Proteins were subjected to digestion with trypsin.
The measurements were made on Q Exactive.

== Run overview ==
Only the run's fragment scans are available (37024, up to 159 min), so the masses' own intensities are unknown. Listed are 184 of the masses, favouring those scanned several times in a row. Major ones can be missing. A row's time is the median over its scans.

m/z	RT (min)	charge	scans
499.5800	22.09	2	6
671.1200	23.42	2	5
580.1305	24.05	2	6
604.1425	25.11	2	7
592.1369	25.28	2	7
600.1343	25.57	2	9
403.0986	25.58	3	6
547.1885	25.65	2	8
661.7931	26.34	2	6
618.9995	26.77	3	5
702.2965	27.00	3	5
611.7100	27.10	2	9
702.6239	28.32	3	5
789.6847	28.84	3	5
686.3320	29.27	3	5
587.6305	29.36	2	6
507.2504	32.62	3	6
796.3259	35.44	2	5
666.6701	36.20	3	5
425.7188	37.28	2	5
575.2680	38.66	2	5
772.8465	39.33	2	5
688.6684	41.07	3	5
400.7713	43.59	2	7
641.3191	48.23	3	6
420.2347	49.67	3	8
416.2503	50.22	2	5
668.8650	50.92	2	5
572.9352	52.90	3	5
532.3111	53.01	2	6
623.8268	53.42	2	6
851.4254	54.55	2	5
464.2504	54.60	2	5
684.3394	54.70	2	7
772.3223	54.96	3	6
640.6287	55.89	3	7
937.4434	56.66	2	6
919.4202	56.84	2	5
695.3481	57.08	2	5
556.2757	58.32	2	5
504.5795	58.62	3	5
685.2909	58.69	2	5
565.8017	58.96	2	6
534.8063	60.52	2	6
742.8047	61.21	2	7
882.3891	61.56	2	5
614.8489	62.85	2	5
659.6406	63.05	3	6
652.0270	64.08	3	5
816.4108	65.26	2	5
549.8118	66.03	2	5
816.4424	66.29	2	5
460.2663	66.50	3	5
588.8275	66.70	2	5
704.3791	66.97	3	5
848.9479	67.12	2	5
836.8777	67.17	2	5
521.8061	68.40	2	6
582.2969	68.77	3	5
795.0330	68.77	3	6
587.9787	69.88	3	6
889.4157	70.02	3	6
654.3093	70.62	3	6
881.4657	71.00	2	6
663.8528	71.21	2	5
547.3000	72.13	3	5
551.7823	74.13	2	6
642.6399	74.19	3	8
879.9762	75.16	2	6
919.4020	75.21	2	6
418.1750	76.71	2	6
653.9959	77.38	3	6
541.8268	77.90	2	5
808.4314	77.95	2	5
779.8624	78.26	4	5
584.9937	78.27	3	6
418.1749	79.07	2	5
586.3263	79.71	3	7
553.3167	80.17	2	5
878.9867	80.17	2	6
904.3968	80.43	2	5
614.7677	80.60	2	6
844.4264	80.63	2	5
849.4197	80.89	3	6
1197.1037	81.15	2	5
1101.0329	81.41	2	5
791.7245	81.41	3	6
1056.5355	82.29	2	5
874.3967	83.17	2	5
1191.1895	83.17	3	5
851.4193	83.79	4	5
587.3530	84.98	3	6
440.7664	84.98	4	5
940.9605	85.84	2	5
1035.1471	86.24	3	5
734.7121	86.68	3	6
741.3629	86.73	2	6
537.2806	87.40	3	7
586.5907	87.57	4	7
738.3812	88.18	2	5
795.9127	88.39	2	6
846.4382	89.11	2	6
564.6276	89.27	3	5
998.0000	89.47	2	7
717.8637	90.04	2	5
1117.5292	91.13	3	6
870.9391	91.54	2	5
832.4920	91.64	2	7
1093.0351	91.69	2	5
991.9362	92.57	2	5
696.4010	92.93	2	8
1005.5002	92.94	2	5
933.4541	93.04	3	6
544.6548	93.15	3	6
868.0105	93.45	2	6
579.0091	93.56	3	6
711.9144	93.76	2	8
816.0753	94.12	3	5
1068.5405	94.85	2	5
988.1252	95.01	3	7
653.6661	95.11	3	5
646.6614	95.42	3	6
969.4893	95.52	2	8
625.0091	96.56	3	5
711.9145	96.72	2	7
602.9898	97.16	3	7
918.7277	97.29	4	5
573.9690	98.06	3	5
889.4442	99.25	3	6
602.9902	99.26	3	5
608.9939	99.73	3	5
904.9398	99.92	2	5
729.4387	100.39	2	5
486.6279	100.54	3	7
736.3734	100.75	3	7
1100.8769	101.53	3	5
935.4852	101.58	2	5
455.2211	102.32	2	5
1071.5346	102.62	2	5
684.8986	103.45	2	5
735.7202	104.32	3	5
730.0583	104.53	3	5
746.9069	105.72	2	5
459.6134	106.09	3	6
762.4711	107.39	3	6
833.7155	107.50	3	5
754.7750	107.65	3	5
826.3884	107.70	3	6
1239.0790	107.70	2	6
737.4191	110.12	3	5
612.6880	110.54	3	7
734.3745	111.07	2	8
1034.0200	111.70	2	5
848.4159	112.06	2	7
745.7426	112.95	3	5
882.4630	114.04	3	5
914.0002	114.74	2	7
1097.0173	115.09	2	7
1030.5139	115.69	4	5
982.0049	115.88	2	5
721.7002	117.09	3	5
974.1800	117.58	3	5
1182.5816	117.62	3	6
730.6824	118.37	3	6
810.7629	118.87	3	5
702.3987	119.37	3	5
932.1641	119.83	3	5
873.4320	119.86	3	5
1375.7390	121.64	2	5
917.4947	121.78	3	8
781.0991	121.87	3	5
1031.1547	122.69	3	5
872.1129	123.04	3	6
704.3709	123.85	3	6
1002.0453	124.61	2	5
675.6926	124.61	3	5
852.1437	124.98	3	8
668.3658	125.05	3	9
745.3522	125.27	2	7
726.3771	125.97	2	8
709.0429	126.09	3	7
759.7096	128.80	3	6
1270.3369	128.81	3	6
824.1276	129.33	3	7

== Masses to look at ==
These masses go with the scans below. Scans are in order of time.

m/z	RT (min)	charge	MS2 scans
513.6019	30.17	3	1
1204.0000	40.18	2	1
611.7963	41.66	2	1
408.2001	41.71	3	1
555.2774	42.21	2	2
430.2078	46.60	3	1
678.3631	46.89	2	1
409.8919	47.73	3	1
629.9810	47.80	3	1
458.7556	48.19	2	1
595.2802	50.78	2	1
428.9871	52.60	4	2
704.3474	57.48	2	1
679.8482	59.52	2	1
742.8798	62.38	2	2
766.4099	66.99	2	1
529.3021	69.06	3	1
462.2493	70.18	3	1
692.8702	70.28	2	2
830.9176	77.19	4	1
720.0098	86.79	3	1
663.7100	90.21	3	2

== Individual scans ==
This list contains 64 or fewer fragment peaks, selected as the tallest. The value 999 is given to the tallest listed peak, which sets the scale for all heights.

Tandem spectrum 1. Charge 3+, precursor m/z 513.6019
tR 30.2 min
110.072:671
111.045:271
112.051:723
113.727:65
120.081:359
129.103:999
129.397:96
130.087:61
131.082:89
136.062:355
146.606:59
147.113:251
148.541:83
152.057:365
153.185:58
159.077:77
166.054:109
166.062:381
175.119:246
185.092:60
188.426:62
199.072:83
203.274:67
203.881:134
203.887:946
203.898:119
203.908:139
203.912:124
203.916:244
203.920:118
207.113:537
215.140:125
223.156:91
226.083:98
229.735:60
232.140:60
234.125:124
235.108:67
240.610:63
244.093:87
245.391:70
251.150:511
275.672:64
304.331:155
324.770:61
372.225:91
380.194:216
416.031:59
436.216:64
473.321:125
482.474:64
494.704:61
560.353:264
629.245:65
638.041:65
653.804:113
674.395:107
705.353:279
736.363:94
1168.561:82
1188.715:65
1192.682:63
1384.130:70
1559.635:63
Fragment matches: y1 +K at 147.113; y4 +GLR at 473.321; y5 +S at 560.353; y6 +N at 674.395; b2 +IH at 251.150; b3 +E at 380.194; b6 +LEN at 736.363; y1-H2O at 129.103; y1-NH3 at 130.087; a2 at 223.156; Imm-H at 110.072
Proposed peptide: IHELENENSGLRK
Confidence: 95%

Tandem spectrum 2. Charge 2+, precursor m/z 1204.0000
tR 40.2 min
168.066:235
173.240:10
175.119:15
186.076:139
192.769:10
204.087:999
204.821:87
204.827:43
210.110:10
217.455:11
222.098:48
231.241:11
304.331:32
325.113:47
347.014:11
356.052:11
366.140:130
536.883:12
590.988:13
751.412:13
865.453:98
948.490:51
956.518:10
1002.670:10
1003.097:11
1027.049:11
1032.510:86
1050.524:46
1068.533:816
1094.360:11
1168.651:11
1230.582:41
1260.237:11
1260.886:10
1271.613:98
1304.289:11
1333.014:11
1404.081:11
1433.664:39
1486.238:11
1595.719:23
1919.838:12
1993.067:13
Fragment matches: none
Proposed peptide: none found

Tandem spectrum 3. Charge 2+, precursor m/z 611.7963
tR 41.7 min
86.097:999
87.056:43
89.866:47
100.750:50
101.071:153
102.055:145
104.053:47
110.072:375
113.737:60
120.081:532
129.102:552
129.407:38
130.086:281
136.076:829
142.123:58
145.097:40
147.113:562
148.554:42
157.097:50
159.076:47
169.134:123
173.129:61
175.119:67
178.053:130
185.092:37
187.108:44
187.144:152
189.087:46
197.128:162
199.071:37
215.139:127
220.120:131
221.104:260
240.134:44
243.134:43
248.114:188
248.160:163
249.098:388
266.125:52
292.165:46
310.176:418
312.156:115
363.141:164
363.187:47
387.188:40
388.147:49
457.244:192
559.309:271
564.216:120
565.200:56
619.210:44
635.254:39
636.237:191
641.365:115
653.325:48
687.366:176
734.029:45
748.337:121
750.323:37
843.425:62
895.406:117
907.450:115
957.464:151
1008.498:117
Fragment matches: y1 +K at 147.113; y2 +Y at 310.176; y3 +F at 457.244; y5 +AL at 641.365; y7 +SD at 843.425; y8 +N at 957.464; b2 +QH at 266.125; y1-H2O at 129.102; y1-NH3 at 130.086; y2-H2O at 292.165; b2-H2O at 248.114; b2-NH3 at 249.098; b3-NH3 at 363.141; b5-H2O at 564.216; b5-NH3 at 565.200; b6-H2O at 635.254; b6-NH3 at 636.237; b7-H2O at 748.337; b8-H2O at 895.406; a1 at 101.071; int(SDAL) at 387.188; int(NSDA) at 388.147; Imm-L/I at 86.097; Imm-N at 87.056; Imm-H at 110.072; Imm-F at 120.081; Imm-Y at 136.076
Proposed peptide: QHNSDALFYK
Confidence: 99%

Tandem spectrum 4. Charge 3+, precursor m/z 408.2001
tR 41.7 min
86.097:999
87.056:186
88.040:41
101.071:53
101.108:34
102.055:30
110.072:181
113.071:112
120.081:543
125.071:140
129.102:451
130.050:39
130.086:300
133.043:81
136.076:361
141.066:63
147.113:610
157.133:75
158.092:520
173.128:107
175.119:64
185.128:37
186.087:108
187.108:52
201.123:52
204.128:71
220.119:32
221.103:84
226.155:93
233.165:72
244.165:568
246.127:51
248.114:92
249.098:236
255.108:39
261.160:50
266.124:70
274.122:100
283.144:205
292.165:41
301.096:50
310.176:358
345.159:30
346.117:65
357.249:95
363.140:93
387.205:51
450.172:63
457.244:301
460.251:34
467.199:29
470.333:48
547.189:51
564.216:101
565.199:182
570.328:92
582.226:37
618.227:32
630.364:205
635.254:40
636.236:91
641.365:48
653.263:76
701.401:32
The same neutral mass as scan 3, in a different charge state and at about the same time. The peaks in common include that scan's b2, y1, y2, y3 and y5.
Fragment matches: y1 +K at 147.113; y2 +Y at 310.176; y3 +F at 457.244; y4 +L at 570.328; y5 +A at 641.365; b2 +QH at 266.124; b4 +NS at 467.199; b5 +D at 582.226; b6 +A at 653.263; y1-H2O at 129.102; y1-NH3 at 130.086; y2-H2O at 292.165; b2-H2O at 248.114; b2-NH3 at 249.098; b3-NH3 at 363.140; b4-NH3 at 450.172; b5-H2O at 564.216; b5-NH3 at 565.199; b6-H2O at 635.254; b6-NH3 at 636.236; a1 at 101.071; int(AL-CO) at 157.133; int(AL) at 185.128; int(LF-CO) at 233.165; int(LF) at 261.160; Imm-L/I at 86.097; Imm-N at 87.056; Imm-D at 88.040; Imm-K at 101.108; Imm-H at 110.072; Imm-F at 120.081; Imm-Y at 136.076
Proposed peptide: QHNSDALFYK
Confidence: 99%

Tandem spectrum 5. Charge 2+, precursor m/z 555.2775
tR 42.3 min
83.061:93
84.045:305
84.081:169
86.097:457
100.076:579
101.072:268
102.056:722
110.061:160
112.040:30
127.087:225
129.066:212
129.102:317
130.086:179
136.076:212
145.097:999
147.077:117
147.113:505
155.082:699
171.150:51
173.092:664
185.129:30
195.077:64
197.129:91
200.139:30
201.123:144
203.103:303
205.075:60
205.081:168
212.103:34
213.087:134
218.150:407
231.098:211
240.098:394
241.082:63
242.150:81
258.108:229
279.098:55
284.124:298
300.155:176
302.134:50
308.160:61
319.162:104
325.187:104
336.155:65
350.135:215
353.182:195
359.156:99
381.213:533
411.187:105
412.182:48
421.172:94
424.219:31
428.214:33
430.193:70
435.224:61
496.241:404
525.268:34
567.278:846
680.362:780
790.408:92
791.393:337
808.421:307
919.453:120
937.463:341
Fragment matches: y1 +K at 147.113; y2 +A at 218.150; y3 +Y at 381.213; y4 +D at 496.241; y5 +A at 567.278; y6 +L at 680.362; y7 +Q at 808.421; y8 +E at 937.463; b2 +AT at 173.092; b3 +E at 302.134; b4 +Q at 430.193; y1-H2O at 129.102; y1-NH3 at 130.086; y2-H2O at 200.139; y2-NH3 at 201.123; y7-H2O at 790.408; y7-NH3 at 791.393; y8-H2O at 919.453; b2-H2O at 155.082; b3-H2O at 284.124; b4-H2O at 412.182; b5-H2O at 525.268; a2 at 145.097; int(LA) at 185.129; int(TE-CO) at 203.103; int(TE-H2O) at 213.087; int(TE) at 231.098; int(EQ-H2O) at 240.098; int(QL) at 242.150; int(EQ) at 258.108; int(DY) at 279.098; int(LAD) at 300.155; int(ADY) at 350.135; int(TEQ) at 359.156; int(ADYA) at 421.172; int(QLAD) at 428.214; Imm-E-H2O at 84.045; Imm-K-NH3 at 84.081; Imm-L/I at 86.097; Imm-Q at 101.072; Imm-E at 102.056; Imm-Y at 136.076
Proposed peptide: ATEQLADYAK
Confidence: 99%

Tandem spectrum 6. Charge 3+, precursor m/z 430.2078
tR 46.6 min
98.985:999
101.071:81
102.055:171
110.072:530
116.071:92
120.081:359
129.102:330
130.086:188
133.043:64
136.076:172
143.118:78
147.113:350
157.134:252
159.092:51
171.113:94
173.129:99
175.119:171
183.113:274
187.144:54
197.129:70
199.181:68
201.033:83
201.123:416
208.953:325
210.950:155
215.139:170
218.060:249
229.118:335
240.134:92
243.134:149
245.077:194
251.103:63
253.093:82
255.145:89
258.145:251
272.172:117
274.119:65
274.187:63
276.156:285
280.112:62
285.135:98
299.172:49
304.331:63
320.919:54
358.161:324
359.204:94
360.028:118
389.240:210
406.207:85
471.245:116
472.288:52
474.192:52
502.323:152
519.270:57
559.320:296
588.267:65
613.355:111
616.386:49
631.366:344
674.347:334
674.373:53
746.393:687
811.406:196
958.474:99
Fragment matches: y1 +R at 175.119; y2 +P at 272.172; y3 +S at 359.204; y4 +L at 472.288; y5 +S at 559.320; y6 +D at 674.347; y7 +H at 811.406; y7++ at 406.207; y8 +F at 958.474; y10++ +GC[+57.0215] at 588.267; b2 +IG at 171.113; y2-NH3 at 255.145; a2 at 143.118; Imm-H at 110.072; Imm-F at 120.081; Imm-C(cam) at 133.043
Proposed peptide: IGC[+57.0215]FHDSLSPR
Confidence: 99%

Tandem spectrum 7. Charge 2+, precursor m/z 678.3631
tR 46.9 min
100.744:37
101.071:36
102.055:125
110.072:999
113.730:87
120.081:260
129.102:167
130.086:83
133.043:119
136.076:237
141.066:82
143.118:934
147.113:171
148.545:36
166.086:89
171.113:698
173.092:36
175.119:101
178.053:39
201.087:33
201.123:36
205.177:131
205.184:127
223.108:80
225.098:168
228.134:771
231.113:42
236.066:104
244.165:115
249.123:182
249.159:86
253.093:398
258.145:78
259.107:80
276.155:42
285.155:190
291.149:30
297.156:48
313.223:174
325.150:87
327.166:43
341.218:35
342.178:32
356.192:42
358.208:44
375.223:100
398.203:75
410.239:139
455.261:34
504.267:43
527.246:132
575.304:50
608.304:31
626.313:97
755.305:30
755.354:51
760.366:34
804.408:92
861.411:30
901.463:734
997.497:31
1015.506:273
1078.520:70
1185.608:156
Fragment matches: y1 +K at 147.113; y2 +E at 276.155; y3 +V at 375.223; y4 +E at 504.267; y5 +A at 575.304; y7 +TQ at 804.408; y8 +P at 901.463; y9 +N at 1015.506; y11 +GL at 1185.608; b2 +AV at 171.113; b3 +G at 228.134; b4 +L at 341.218; b5 +N at 455.261; y1-H2O at 129.102; y1-NH3 at 130.086; y2-H2O at 258.145; y9-H2O at 997.497; a2 at 143.118; a4 at 313.223; int(AE-CO) at 173.092; int(AE) at 201.087; int(GLN) at 285.155; int(PTQ) at 327.166; int(PTQA) at 398.203; int(PTQAE) at 527.246; int(PTQAEV) at 626.313; Imm-Q at 101.071; Imm-E at 102.055
Proposed peptide: AVGLNPTQAEVEK
Confidence: 99%

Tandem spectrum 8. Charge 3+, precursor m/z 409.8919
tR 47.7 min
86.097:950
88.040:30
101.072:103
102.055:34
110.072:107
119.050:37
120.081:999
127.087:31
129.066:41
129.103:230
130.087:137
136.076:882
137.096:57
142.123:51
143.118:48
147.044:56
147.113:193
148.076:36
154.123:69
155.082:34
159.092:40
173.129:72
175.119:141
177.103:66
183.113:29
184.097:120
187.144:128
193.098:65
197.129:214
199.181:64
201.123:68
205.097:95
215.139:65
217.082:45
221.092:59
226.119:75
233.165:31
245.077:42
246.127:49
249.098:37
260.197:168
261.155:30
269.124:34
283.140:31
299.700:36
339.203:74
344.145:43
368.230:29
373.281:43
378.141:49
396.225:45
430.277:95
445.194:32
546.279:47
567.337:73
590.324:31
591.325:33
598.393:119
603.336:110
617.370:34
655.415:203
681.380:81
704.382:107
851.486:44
Fragment matches: y1 +R at 175.119; y4 +ALA at 430.277; y5 +H at 567.337; y6 +N at 681.380; y8 +GL at 851.486; b2 +FG at 205.097; a2 at 177.103; Imm-L/I at 86.097; Imm-H at 110.072; Imm-F at 120.081
Proposed peptide: FGATGLNHALAR
Confidence: 99%

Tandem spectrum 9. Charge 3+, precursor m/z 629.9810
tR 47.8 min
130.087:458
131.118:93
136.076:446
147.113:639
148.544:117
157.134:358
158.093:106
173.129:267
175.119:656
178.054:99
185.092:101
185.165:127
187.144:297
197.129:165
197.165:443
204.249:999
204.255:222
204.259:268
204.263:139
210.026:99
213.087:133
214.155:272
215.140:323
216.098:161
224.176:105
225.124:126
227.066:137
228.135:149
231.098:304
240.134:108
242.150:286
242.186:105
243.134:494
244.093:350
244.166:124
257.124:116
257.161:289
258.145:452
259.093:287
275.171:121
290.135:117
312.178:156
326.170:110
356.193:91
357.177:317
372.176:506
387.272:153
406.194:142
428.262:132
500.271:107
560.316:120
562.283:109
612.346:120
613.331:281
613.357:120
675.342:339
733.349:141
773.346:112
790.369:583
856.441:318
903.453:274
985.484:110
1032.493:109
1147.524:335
Fragment matches: y1 +K at 147.113; y2 +Q at 275.171; y4 +RE at 560.316; y5 +D at 675.342; y6 +D at 790.369; y7 +L at 903.453; y8 +E at 1032.493; y9 +D at 1147.524; b2 +KI at 242.186; b4 +EE at 500.271; b5 +L at 613.357; b7 +QD at 856.441; b8 +E at 985.484; y1-NH3 at 130.087; y2-H2O at 257.161; y2-NH3 at 258.145; y6-NH3 at 773.346; b2-H2O at 224.176; int(LQD) at 357.177; int(IEE) at 372.176
Proposed peptide: KIEELQDELDDREQK
Confidence: 99%

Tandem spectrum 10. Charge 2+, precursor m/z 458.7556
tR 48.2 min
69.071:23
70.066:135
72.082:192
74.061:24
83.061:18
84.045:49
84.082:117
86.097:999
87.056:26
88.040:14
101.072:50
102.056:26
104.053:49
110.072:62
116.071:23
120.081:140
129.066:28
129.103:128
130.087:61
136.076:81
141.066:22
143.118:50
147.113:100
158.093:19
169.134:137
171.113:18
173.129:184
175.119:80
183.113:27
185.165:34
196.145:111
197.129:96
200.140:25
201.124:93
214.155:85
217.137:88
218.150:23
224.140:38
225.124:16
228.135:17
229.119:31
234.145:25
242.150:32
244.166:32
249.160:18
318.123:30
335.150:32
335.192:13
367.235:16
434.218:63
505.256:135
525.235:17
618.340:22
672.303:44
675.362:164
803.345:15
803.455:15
Fragment matches: y1 +R at 175.119; y2 +C[+57.0215] at 335.150; y3 +V at 434.218; y4 +A at 505.256; y5 +L at 618.340; y6 +G at 675.362; b2 +QL at 242.150; y1-NH3 at 158.093; y2-NH3 at 318.123; b2-H2O at 224.140; b2-NH3 at 225.124; a1 at 101.072; a2 at 214.155; int(LG-CO) at 143.118; int(LG) at 171.113; Imm-V at 72.082; Imm-Q-NH3 at 84.045; Imm-L/I at 86.097
Proposed peptide: QLGLAVC[+57.0215]R
Confidence: 99%

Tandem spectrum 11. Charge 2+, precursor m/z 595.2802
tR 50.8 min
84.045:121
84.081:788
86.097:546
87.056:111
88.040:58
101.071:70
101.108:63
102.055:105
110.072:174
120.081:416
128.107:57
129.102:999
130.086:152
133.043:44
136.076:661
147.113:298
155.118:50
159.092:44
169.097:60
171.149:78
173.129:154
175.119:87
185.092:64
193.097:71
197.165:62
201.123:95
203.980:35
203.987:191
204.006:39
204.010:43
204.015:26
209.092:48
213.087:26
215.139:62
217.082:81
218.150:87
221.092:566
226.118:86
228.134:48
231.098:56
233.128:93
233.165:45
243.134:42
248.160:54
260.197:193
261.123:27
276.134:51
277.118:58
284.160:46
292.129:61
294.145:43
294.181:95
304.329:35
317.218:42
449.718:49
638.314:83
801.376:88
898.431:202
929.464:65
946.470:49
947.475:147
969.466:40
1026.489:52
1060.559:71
Fragment matches: y1 +K at 147.113; y2 +F at 294.181; y5 +NTE at 638.314; y6 +Y at 801.376; y7 +P at 898.431; y7++ at 449.718; y8 +A at 969.466; y9 +G at 1026.489; b2 +YG at 221.092; b3 +A at 292.129; y1-H2O at 129.102; y1-NH3 at 130.086; a2 at 193.097; int(GAP) at 226.118; Imm-E-H2O at 84.045; Imm-K-NH3 at 84.081; Imm-N at 87.056; Imm-K at 101.108; Imm-E at 102.055; Imm-F at 120.081; Imm-Y at 136.076
Proposed peptide: YGAPYNTEFK
Confidence: 99%

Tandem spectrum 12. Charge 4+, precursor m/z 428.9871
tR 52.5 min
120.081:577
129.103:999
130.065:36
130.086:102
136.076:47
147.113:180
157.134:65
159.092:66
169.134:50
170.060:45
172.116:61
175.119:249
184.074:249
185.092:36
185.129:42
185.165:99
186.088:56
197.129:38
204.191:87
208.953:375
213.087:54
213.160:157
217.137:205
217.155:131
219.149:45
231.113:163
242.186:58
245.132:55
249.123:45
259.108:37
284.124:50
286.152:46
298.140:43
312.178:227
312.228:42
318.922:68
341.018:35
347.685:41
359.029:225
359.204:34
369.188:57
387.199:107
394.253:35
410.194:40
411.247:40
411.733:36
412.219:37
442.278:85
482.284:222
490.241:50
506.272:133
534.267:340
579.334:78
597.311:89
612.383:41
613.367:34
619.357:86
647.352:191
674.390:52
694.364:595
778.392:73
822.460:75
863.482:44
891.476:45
Fragment matches: y1 +R at 175.119; y2 +H at 312.178; y3 +V at 411.247; y4 +A at 482.284; y5 +D at 597.311; y6 +P at 694.364; y6++ at 347.685; y7 +K at 822.460; y7++ at 411.733; b2 +ER at 286.152; b3 +T at 387.199; b4 +F at 534.267; b5 +L at 647.352; b6 +M at 778.392; b7 +I at 891.476; b3-H2O at 369.188; a3 at 359.204; a4 at 506.272; a5 at 619.357; a7 at 863.482; int(PDA) at 284.124; int(KPDA) at 412.219; Imm-F at 120.081
Proposed peptide: ERTFLMIKPDAVHR
Confidence: 99%

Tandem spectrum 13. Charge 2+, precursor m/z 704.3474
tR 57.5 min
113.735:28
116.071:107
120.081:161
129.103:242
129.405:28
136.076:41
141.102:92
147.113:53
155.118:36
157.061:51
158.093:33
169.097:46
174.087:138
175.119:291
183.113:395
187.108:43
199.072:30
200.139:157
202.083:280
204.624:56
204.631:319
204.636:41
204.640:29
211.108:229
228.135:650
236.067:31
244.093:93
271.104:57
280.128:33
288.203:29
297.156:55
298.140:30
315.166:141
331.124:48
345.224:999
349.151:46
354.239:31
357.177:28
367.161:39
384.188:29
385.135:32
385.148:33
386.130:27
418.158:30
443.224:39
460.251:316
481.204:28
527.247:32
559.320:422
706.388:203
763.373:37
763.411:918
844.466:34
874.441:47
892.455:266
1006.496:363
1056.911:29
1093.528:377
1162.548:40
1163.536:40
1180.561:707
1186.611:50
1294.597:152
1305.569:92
Fragment matches: y1 +R at 175.119; y2 +L at 288.203; y3 +G at 345.224; y4 +D at 460.251; y5 +V at 559.320; y6 +F at 706.388; y7 +G at 763.411; y8 +E at 892.455; y9 +N at 1006.496; y10 +S at 1093.528; y11 +S at 1180.561; y12 +N at 1294.597; b2 +IN at 228.135; b3 +S at 315.166; y1-NH3 at 158.093; y4-NH3 at 443.224; y8-H2O at 874.441; y11-H2O at 1162.548; y11-NH3 at 1163.536; b2-NH3 at 211.108; b3-H2O at 297.156; b3-NH3 at 298.140; b4-H2O at 384.188; a2 at 200.139; int(NS-CO) at 174.087; int(NS) at 202.083; int(NE) at 244.093; int(SNE) at 331.124; int(SSNE) at 418.158; Imm-F at 120.081
Proposed peptide: INSSNEGFVDGLR
Confidence: 99%

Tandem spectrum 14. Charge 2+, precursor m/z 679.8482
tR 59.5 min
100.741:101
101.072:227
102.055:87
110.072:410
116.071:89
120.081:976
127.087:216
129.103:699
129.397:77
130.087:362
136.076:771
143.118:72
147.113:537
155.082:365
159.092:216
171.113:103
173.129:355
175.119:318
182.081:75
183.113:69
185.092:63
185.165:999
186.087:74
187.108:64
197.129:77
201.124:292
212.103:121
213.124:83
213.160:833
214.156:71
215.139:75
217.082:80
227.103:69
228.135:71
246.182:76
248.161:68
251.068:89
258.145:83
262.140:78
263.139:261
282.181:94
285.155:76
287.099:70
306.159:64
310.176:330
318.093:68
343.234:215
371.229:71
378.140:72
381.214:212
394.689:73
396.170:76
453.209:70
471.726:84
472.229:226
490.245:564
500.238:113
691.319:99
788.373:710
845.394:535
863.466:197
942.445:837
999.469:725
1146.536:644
Fragment matches: y1 +R at 175.119; y2 +M at 306.159; y4 +PS at 490.245; y6 +SN at 691.319; y7 +P at 788.373; y7++ at 394.689; y8 +G at 845.394; y9 +P at 942.445; y9++ at 471.726; y10 +G at 999.469; y10++ at 500.238; y11 +F at 1146.536; b2 +VL at 213.160; y4-H2O at 472.229; a2 at 185.165; int(GP-CO) at 127.087; int(GP) at 155.082; int(PS) at 185.092; int(NP) at 212.103; int(PGPSN) at 453.209; Imm-F at 120.081
Proposed peptide: VLFGPGPSNPSMR
Confidence: 99%

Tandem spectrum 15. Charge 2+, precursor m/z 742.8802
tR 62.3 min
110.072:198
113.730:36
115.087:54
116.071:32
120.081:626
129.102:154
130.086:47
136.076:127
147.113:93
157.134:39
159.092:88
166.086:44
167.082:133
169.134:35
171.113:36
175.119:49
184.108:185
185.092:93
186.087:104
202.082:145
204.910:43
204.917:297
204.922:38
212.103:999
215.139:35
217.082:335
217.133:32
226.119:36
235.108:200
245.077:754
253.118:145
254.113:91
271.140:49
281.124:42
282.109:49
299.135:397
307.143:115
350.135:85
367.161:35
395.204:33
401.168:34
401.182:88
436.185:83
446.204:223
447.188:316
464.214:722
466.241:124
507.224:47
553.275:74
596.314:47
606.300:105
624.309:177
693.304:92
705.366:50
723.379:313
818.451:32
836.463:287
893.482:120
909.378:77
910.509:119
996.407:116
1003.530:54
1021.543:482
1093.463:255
Fragment matches: y1 +F at 166.086; y2 +S at 253.118; y3 +N at 367.161; y4 +P at 464.214; b5 at 466.241; b6 +S at 553.275; b7 +A at 624.309; b8 +V at 723.379; b9 +L at 836.463; b10 +G at 893.482; b11 +Q at 1021.543; y2-H2O at 235.108; y3-NH3 at 350.135; y4-H2O at 446.204; y4-NH3 at 447.188; b7-H2O at 606.300; b8-H2O at 705.366; b9-H2O at 818.451; b11-H2O at 1003.530; a7 at 596.314; int(GL) at 171.113; int(PN-CO) at 184.108; int(GQ) at 186.087; int(NS) at 202.082; int(PN) at 212.103; int(QP) at 226.119; int(PNS-H2O) at 281.124; int(PNS) at 299.135; int(GLHS) at 395.204; Imm-H at 110.072; Imm-F at 120.081
Proposed peptide: GTGLHSAVLGQPNSF
Confidence: 99%

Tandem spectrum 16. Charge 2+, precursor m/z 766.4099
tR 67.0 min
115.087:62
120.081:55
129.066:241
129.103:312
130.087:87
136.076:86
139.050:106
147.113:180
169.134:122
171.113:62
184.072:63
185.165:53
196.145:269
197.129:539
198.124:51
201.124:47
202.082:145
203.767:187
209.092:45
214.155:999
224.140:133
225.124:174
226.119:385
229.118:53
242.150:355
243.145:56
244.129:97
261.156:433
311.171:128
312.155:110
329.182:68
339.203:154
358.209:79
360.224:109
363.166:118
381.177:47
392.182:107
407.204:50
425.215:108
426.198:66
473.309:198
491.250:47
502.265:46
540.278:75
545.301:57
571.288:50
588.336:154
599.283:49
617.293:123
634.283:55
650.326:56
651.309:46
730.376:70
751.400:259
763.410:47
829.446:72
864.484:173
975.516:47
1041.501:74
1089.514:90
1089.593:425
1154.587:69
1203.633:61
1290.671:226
Fragment matches: y1 +K at 147.113; y2 +N at 261.156; y3 +V at 360.224; y4 +L at 473.309; y5 +D at 588.336; y6 +Y at 751.400; y7 +I at 864.484; y9 +PQ at 1089.593; y9++ at 545.301; y10 +N at 1203.633; y11 +S at 1290.671; b2 +QI at 242.150; b3 +S at 329.182; b5 +NP at 540.278; y1-H2O at 129.103; y1-NH3 at 130.087; y2-H2O at 243.145; y2-NH3 at 244.129; y8-NH3 at 975.516; b2-H2O at 224.140; b2-NH3 at 225.124; b3-H2O at 311.171; b3-NH3 at 312.155; b4-H2O at 425.215; b4-NH3 at 426.198; b6-H2O at 650.326; b6-NH3 at 651.309; b7-H2O at 763.410; b9-H2O at 1041.501; b10-H2O at 1154.587; a2 at 214.155; int(SN-H2O) at 184.072; int(PQ-CO) at 198.124; int(IS) at 201.124; int(SN) at 202.082; int(PQ) at 226.119; int(DL) at 229.118; int(PQI) at 339.203; int(IYD) at 392.182; int(YDLV) at 491.250; int(PQIY) at 502.265; int(PQIYD) at 617.293; int(PQIYDL) at 730.376; Imm-Y at 136.076
Proposed peptide: QISNPQIYDLVNK
Confidence: 99%

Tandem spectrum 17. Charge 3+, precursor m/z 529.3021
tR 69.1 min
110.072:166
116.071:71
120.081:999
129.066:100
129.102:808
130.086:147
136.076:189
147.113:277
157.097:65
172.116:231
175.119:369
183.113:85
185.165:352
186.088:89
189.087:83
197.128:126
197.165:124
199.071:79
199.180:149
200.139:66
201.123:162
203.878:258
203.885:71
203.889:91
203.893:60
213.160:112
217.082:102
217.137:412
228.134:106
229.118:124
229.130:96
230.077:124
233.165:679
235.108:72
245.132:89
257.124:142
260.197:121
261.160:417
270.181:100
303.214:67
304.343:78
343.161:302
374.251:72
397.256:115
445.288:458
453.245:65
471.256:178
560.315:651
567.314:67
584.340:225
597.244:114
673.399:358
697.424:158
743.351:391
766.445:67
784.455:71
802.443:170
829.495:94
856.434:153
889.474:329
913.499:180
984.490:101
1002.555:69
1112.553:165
Fragment matches: y1 +R at 175.119; y2 +K at 303.214; y3 +A at 374.251; y4 +A at 445.288; y5 +D at 560.315; y6 +L at 673.399; y7 +E at 802.443; y8 +S at 889.474; y9 +L at 1002.555; b4 at 471.256; b5 +L at 584.340; b6 +L at 697.424; b7 +S at 784.455; b8 +E at 913.499; b4-H2O at 453.245; b5-NH3 at 567.314; b7-H2O at 766.445; int(IND) at 343.161
Proposed peptide: KINDLLSELDAAKR
Confidence: 99%

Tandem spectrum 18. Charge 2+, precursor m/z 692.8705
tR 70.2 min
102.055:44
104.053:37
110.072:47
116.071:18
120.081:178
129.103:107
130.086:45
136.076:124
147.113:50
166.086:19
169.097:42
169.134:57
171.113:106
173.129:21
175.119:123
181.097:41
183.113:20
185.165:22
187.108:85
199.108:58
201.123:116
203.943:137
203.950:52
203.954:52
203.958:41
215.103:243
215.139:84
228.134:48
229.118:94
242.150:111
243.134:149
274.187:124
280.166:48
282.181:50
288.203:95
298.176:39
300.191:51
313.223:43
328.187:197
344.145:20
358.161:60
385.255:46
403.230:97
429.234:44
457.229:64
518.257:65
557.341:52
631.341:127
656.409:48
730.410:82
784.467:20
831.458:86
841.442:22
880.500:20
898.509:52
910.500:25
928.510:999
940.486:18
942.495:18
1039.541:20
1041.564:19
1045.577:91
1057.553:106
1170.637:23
Fragment matches: y1 +R at 175.119; y2 +L at 288.203; y3 +D at 403.230; y7 at 880.500; Imm-H at 110.072; Imm-F at 120.081
Proposed peptide: FGSVNNIIHDLR
Confidence: 90%

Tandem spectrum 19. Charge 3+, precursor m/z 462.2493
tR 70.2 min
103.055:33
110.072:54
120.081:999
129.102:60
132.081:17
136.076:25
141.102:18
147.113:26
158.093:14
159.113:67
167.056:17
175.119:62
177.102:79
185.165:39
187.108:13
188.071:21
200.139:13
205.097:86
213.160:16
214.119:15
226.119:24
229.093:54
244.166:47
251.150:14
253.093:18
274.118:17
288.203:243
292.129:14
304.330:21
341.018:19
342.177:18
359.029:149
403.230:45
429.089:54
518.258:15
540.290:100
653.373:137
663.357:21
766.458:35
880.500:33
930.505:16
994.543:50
Same neutral mass as scan 18, in a different charge state and at about the same time. Shared peaks include scan 18's y1, y2, y3 and y7.
Fragment matches: y1 +R at 175.119; y2 +L at 288.203; y3 +D at 403.230; y4 +H at 540.290; y5 +I at 653.373; y6 +I at 766.458; y7 +N at 880.500; y8 +N at 994.543; b2 +FG at 205.097; b3 +S at 292.129; y1-NH3 at 158.093; b3-H2O at 274.118; a2 at 177.102; int(SV-CO) at 159.113; int(SV) at 187.108; int(VN) at 214.119; int(NN) at 229.093; int(IH) at 251.150; int(HD) at 253.093; int(NNI) at 342.177; Imm-H at 110.072; Imm-F at 120.081
Proposed peptide: FGSVNNIIHDLR
Confidence: 99%

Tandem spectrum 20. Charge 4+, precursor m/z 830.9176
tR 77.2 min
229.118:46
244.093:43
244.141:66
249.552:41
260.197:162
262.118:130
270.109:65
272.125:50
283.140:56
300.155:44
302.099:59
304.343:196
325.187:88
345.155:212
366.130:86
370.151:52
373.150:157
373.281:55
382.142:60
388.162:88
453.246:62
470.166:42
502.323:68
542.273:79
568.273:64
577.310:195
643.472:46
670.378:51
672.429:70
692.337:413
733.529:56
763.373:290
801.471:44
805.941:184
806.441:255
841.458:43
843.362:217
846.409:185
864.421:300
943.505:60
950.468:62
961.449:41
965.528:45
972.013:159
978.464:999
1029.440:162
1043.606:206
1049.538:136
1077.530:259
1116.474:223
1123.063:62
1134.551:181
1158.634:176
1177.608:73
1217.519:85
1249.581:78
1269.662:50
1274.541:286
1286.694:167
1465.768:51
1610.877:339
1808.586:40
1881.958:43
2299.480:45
Fragment matches: y2 +LK at 260.197; y3 +L at 373.281; y4 +E at 502.323; y6 +GL at 672.429; y7 +E at 801.471; y9 +NK at 1043.606; y10 +D at 1158.634; y11 +Q at 1286.694; y14 +PNI at 1610.877; y14++ at 805.941; y15++ +A at 841.458; y17++ +GF at 943.505; y18++ +G at 972.013; b2 +SR at 244.141; b5 +YGI at 577.310; b6 +D at 692.337; b7 +A at 763.373; b8 +T at 864.421; b9 +N at 978.464; b10 +V at 1077.530; b11 +G at 1134.551; b12 +D at 1249.581; y11-NH3 at 1269.662; b8-H2O at 846.409; a9 at 950.468; a10 at 1049.538; int(ID) at 229.118; int(QD) at 244.093; int(GGF) at 262.118; int(VGD) at 272.125; int(APN) at 283.140; int(IDA) at 300.155; int(GDE) at 302.099; int(PNI) at 325.187; int(PNIQ) at 453.246; int(PNIQD) at 568.273; y14++ isotope at 806.441
Proposed peptide: SRYGIDATNVGDEGGFAPNIQDNKEGLELLK
Confidence: 99%

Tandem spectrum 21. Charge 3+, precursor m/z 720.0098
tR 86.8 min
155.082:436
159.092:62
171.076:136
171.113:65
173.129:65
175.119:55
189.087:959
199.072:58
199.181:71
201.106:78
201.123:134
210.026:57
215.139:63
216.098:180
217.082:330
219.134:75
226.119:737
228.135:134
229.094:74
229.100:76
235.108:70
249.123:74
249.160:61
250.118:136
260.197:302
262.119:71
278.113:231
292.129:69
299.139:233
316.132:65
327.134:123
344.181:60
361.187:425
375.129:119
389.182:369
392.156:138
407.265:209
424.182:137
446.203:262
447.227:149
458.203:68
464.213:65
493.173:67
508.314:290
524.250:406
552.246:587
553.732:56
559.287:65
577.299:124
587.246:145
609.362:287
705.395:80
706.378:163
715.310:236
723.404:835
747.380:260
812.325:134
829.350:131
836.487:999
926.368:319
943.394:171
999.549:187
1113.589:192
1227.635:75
Fragment matches: y2 +IK at 260.197; y3 +F at 407.265; y4 +T at 508.314; y5 +T at 609.362; y6 +N at 723.404; y7 +L at 836.487; y8 +Y at 999.549; y9 +N at 1113.589; y10 +N at 1227.635; b2 +DT at 217.082; y6-H2O at 705.395; y6-NH3 at 706.378; b2-H2O at 199.072; b5-H2O at 424.182; b6-H2O at 587.246; a2 at 189.087; int(PG) at 155.082; int(NT) at 216.098; int(PGA) at 226.119; int(LN) at 228.135; int(NN) at 229.094; int(AY) at 235.108; int(TF) at 249.123; int(YN-CO) at 250.118; int(YN) at 278.113; int(GAY) at 292.129; int(YY-CO) at 299.139; int(YY) at 327.134; int(PGAY) at 389.182; int(YNN) at 392.156; int(NTTF) at 464.213; int(PGAYY) at 552.246; int(PGAYYY) at 715.310
Proposed peptide: DTPGAYYYNNYLNTTFIK
Confidence: 99%

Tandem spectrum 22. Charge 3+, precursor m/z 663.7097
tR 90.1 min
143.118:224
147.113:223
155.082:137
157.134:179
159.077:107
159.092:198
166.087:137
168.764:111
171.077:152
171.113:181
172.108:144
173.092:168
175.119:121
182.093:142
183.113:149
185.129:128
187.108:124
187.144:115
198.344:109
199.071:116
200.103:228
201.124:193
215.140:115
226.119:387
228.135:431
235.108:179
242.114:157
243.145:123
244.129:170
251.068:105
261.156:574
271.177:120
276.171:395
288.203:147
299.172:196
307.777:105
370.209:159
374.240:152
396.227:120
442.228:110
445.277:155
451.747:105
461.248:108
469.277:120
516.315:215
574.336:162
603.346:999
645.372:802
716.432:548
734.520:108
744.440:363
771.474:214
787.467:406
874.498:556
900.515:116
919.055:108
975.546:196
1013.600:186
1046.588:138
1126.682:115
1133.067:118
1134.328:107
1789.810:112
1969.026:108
Fragment matches: y1 +K at 147.113; y2 +N at 261.156; y3 +L at 374.240; y4 +A at 445.277; y5 +A at 516.315; y6 +S at 603.346; y7 +L at 716.432; y8 +A at 787.467; y9 +S at 874.498; y10 +T at 975.546; y11 +A at 1046.588; b2 +FK at 276.171; b5 +GGA at 461.248; b6 +I at 574.336; b7 +A at 645.372; b8 +V at 744.440; y2-H2O at 243.145; y2-NH3 at 244.129; int(AV-CO) at 143.118; int(AT-H2O) at 155.082; int(AI-CO) at 157.134; int(SA) at 159.077; int(AV) at 171.113; int(AT) at 173.092; int(LS-H2O) at 183.113; int(AI) at 185.129; int(LS) at 201.124; int(VQ) at 228.135; int(AVQ) at 299.172; int(AVQA) at 370.209
Proposed peptide: FKGGAIAVQAATSALSAALNK
Confidence: 99%
Looks chimeric with: QAILEGLAIELR (2+, m/z 663.39): y1 at 175.119; b2 at 200.103; y2 at 288.203; y7 at 771.474; y8 at 900.515; y9 at 1013.600; y10 at 1126.682

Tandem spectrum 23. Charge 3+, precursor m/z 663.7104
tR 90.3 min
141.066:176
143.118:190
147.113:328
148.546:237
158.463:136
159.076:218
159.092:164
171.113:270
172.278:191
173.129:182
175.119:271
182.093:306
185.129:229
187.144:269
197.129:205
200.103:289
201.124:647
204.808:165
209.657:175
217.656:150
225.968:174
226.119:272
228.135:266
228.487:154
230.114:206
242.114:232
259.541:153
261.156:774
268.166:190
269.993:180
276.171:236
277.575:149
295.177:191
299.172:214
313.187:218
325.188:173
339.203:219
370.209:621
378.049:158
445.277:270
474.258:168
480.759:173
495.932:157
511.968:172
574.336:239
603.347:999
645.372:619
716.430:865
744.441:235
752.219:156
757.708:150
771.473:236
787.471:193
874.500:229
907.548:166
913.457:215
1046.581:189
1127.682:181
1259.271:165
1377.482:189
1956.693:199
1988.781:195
Same precursor as scan 22 and at about the same time. The peaks in common include scan 22's y1, y2, y4, y6, y7, y8, y9 and y11.
Fragment matches: y1 +K at 147.113; y2 +N at 261.156; y4 +AL at 445.277; y6 +SA at 603.347; y7 +L at 716.430; y8 +A at 787.471; y9 +S at 874.500; y11 +AT at 1046.581; b2 +FK at 276.171; b6 at 574.336; b7 +A at 645.372; b8 +V at 744.441; int(SAA) at 230.114; int(AVQ) at 299.172; int(GAIA) at 313.187; int(AVQA) at 370.209
Proposed peptide: FKGGAIAVQAATSALSAALNK
Confidence: 99%

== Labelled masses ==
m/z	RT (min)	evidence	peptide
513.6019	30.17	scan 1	IHELENENSGLRK
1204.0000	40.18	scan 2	no label
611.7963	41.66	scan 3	QHNSDALFYK
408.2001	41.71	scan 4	QHNSDALFYK
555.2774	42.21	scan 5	ATEQLADYAK
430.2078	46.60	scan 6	IGC[+57.0215]FHDSLSPR
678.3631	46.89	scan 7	AVGLNPTQAEVEK
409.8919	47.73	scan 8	FGATGLNHALAR
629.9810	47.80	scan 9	KIEELQDELDDREQK
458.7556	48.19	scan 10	QLGLAVC[+57.0215]R
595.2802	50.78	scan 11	YGAPYNTEFK
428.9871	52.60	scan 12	ERTFLMIKPDAVHR
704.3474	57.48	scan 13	INSSNEGFVDGLR
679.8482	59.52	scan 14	VLFGPGPSNPSMR
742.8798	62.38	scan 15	GTGLHSAVLGQPNSF
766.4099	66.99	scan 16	QISNPQIYDLVNK
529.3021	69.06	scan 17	KINDLLSELDAAKR
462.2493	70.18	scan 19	FGSVNNIIHDLR
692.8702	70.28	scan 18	FGSVNNIIHDLR
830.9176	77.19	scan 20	SRYGIDATNVGDEGGFAPNIQDNKEGLELLK
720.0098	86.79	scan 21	DTPGAYYYNNYLNTTFIK
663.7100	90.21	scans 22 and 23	FKGGAIAVQAATSALSAALNK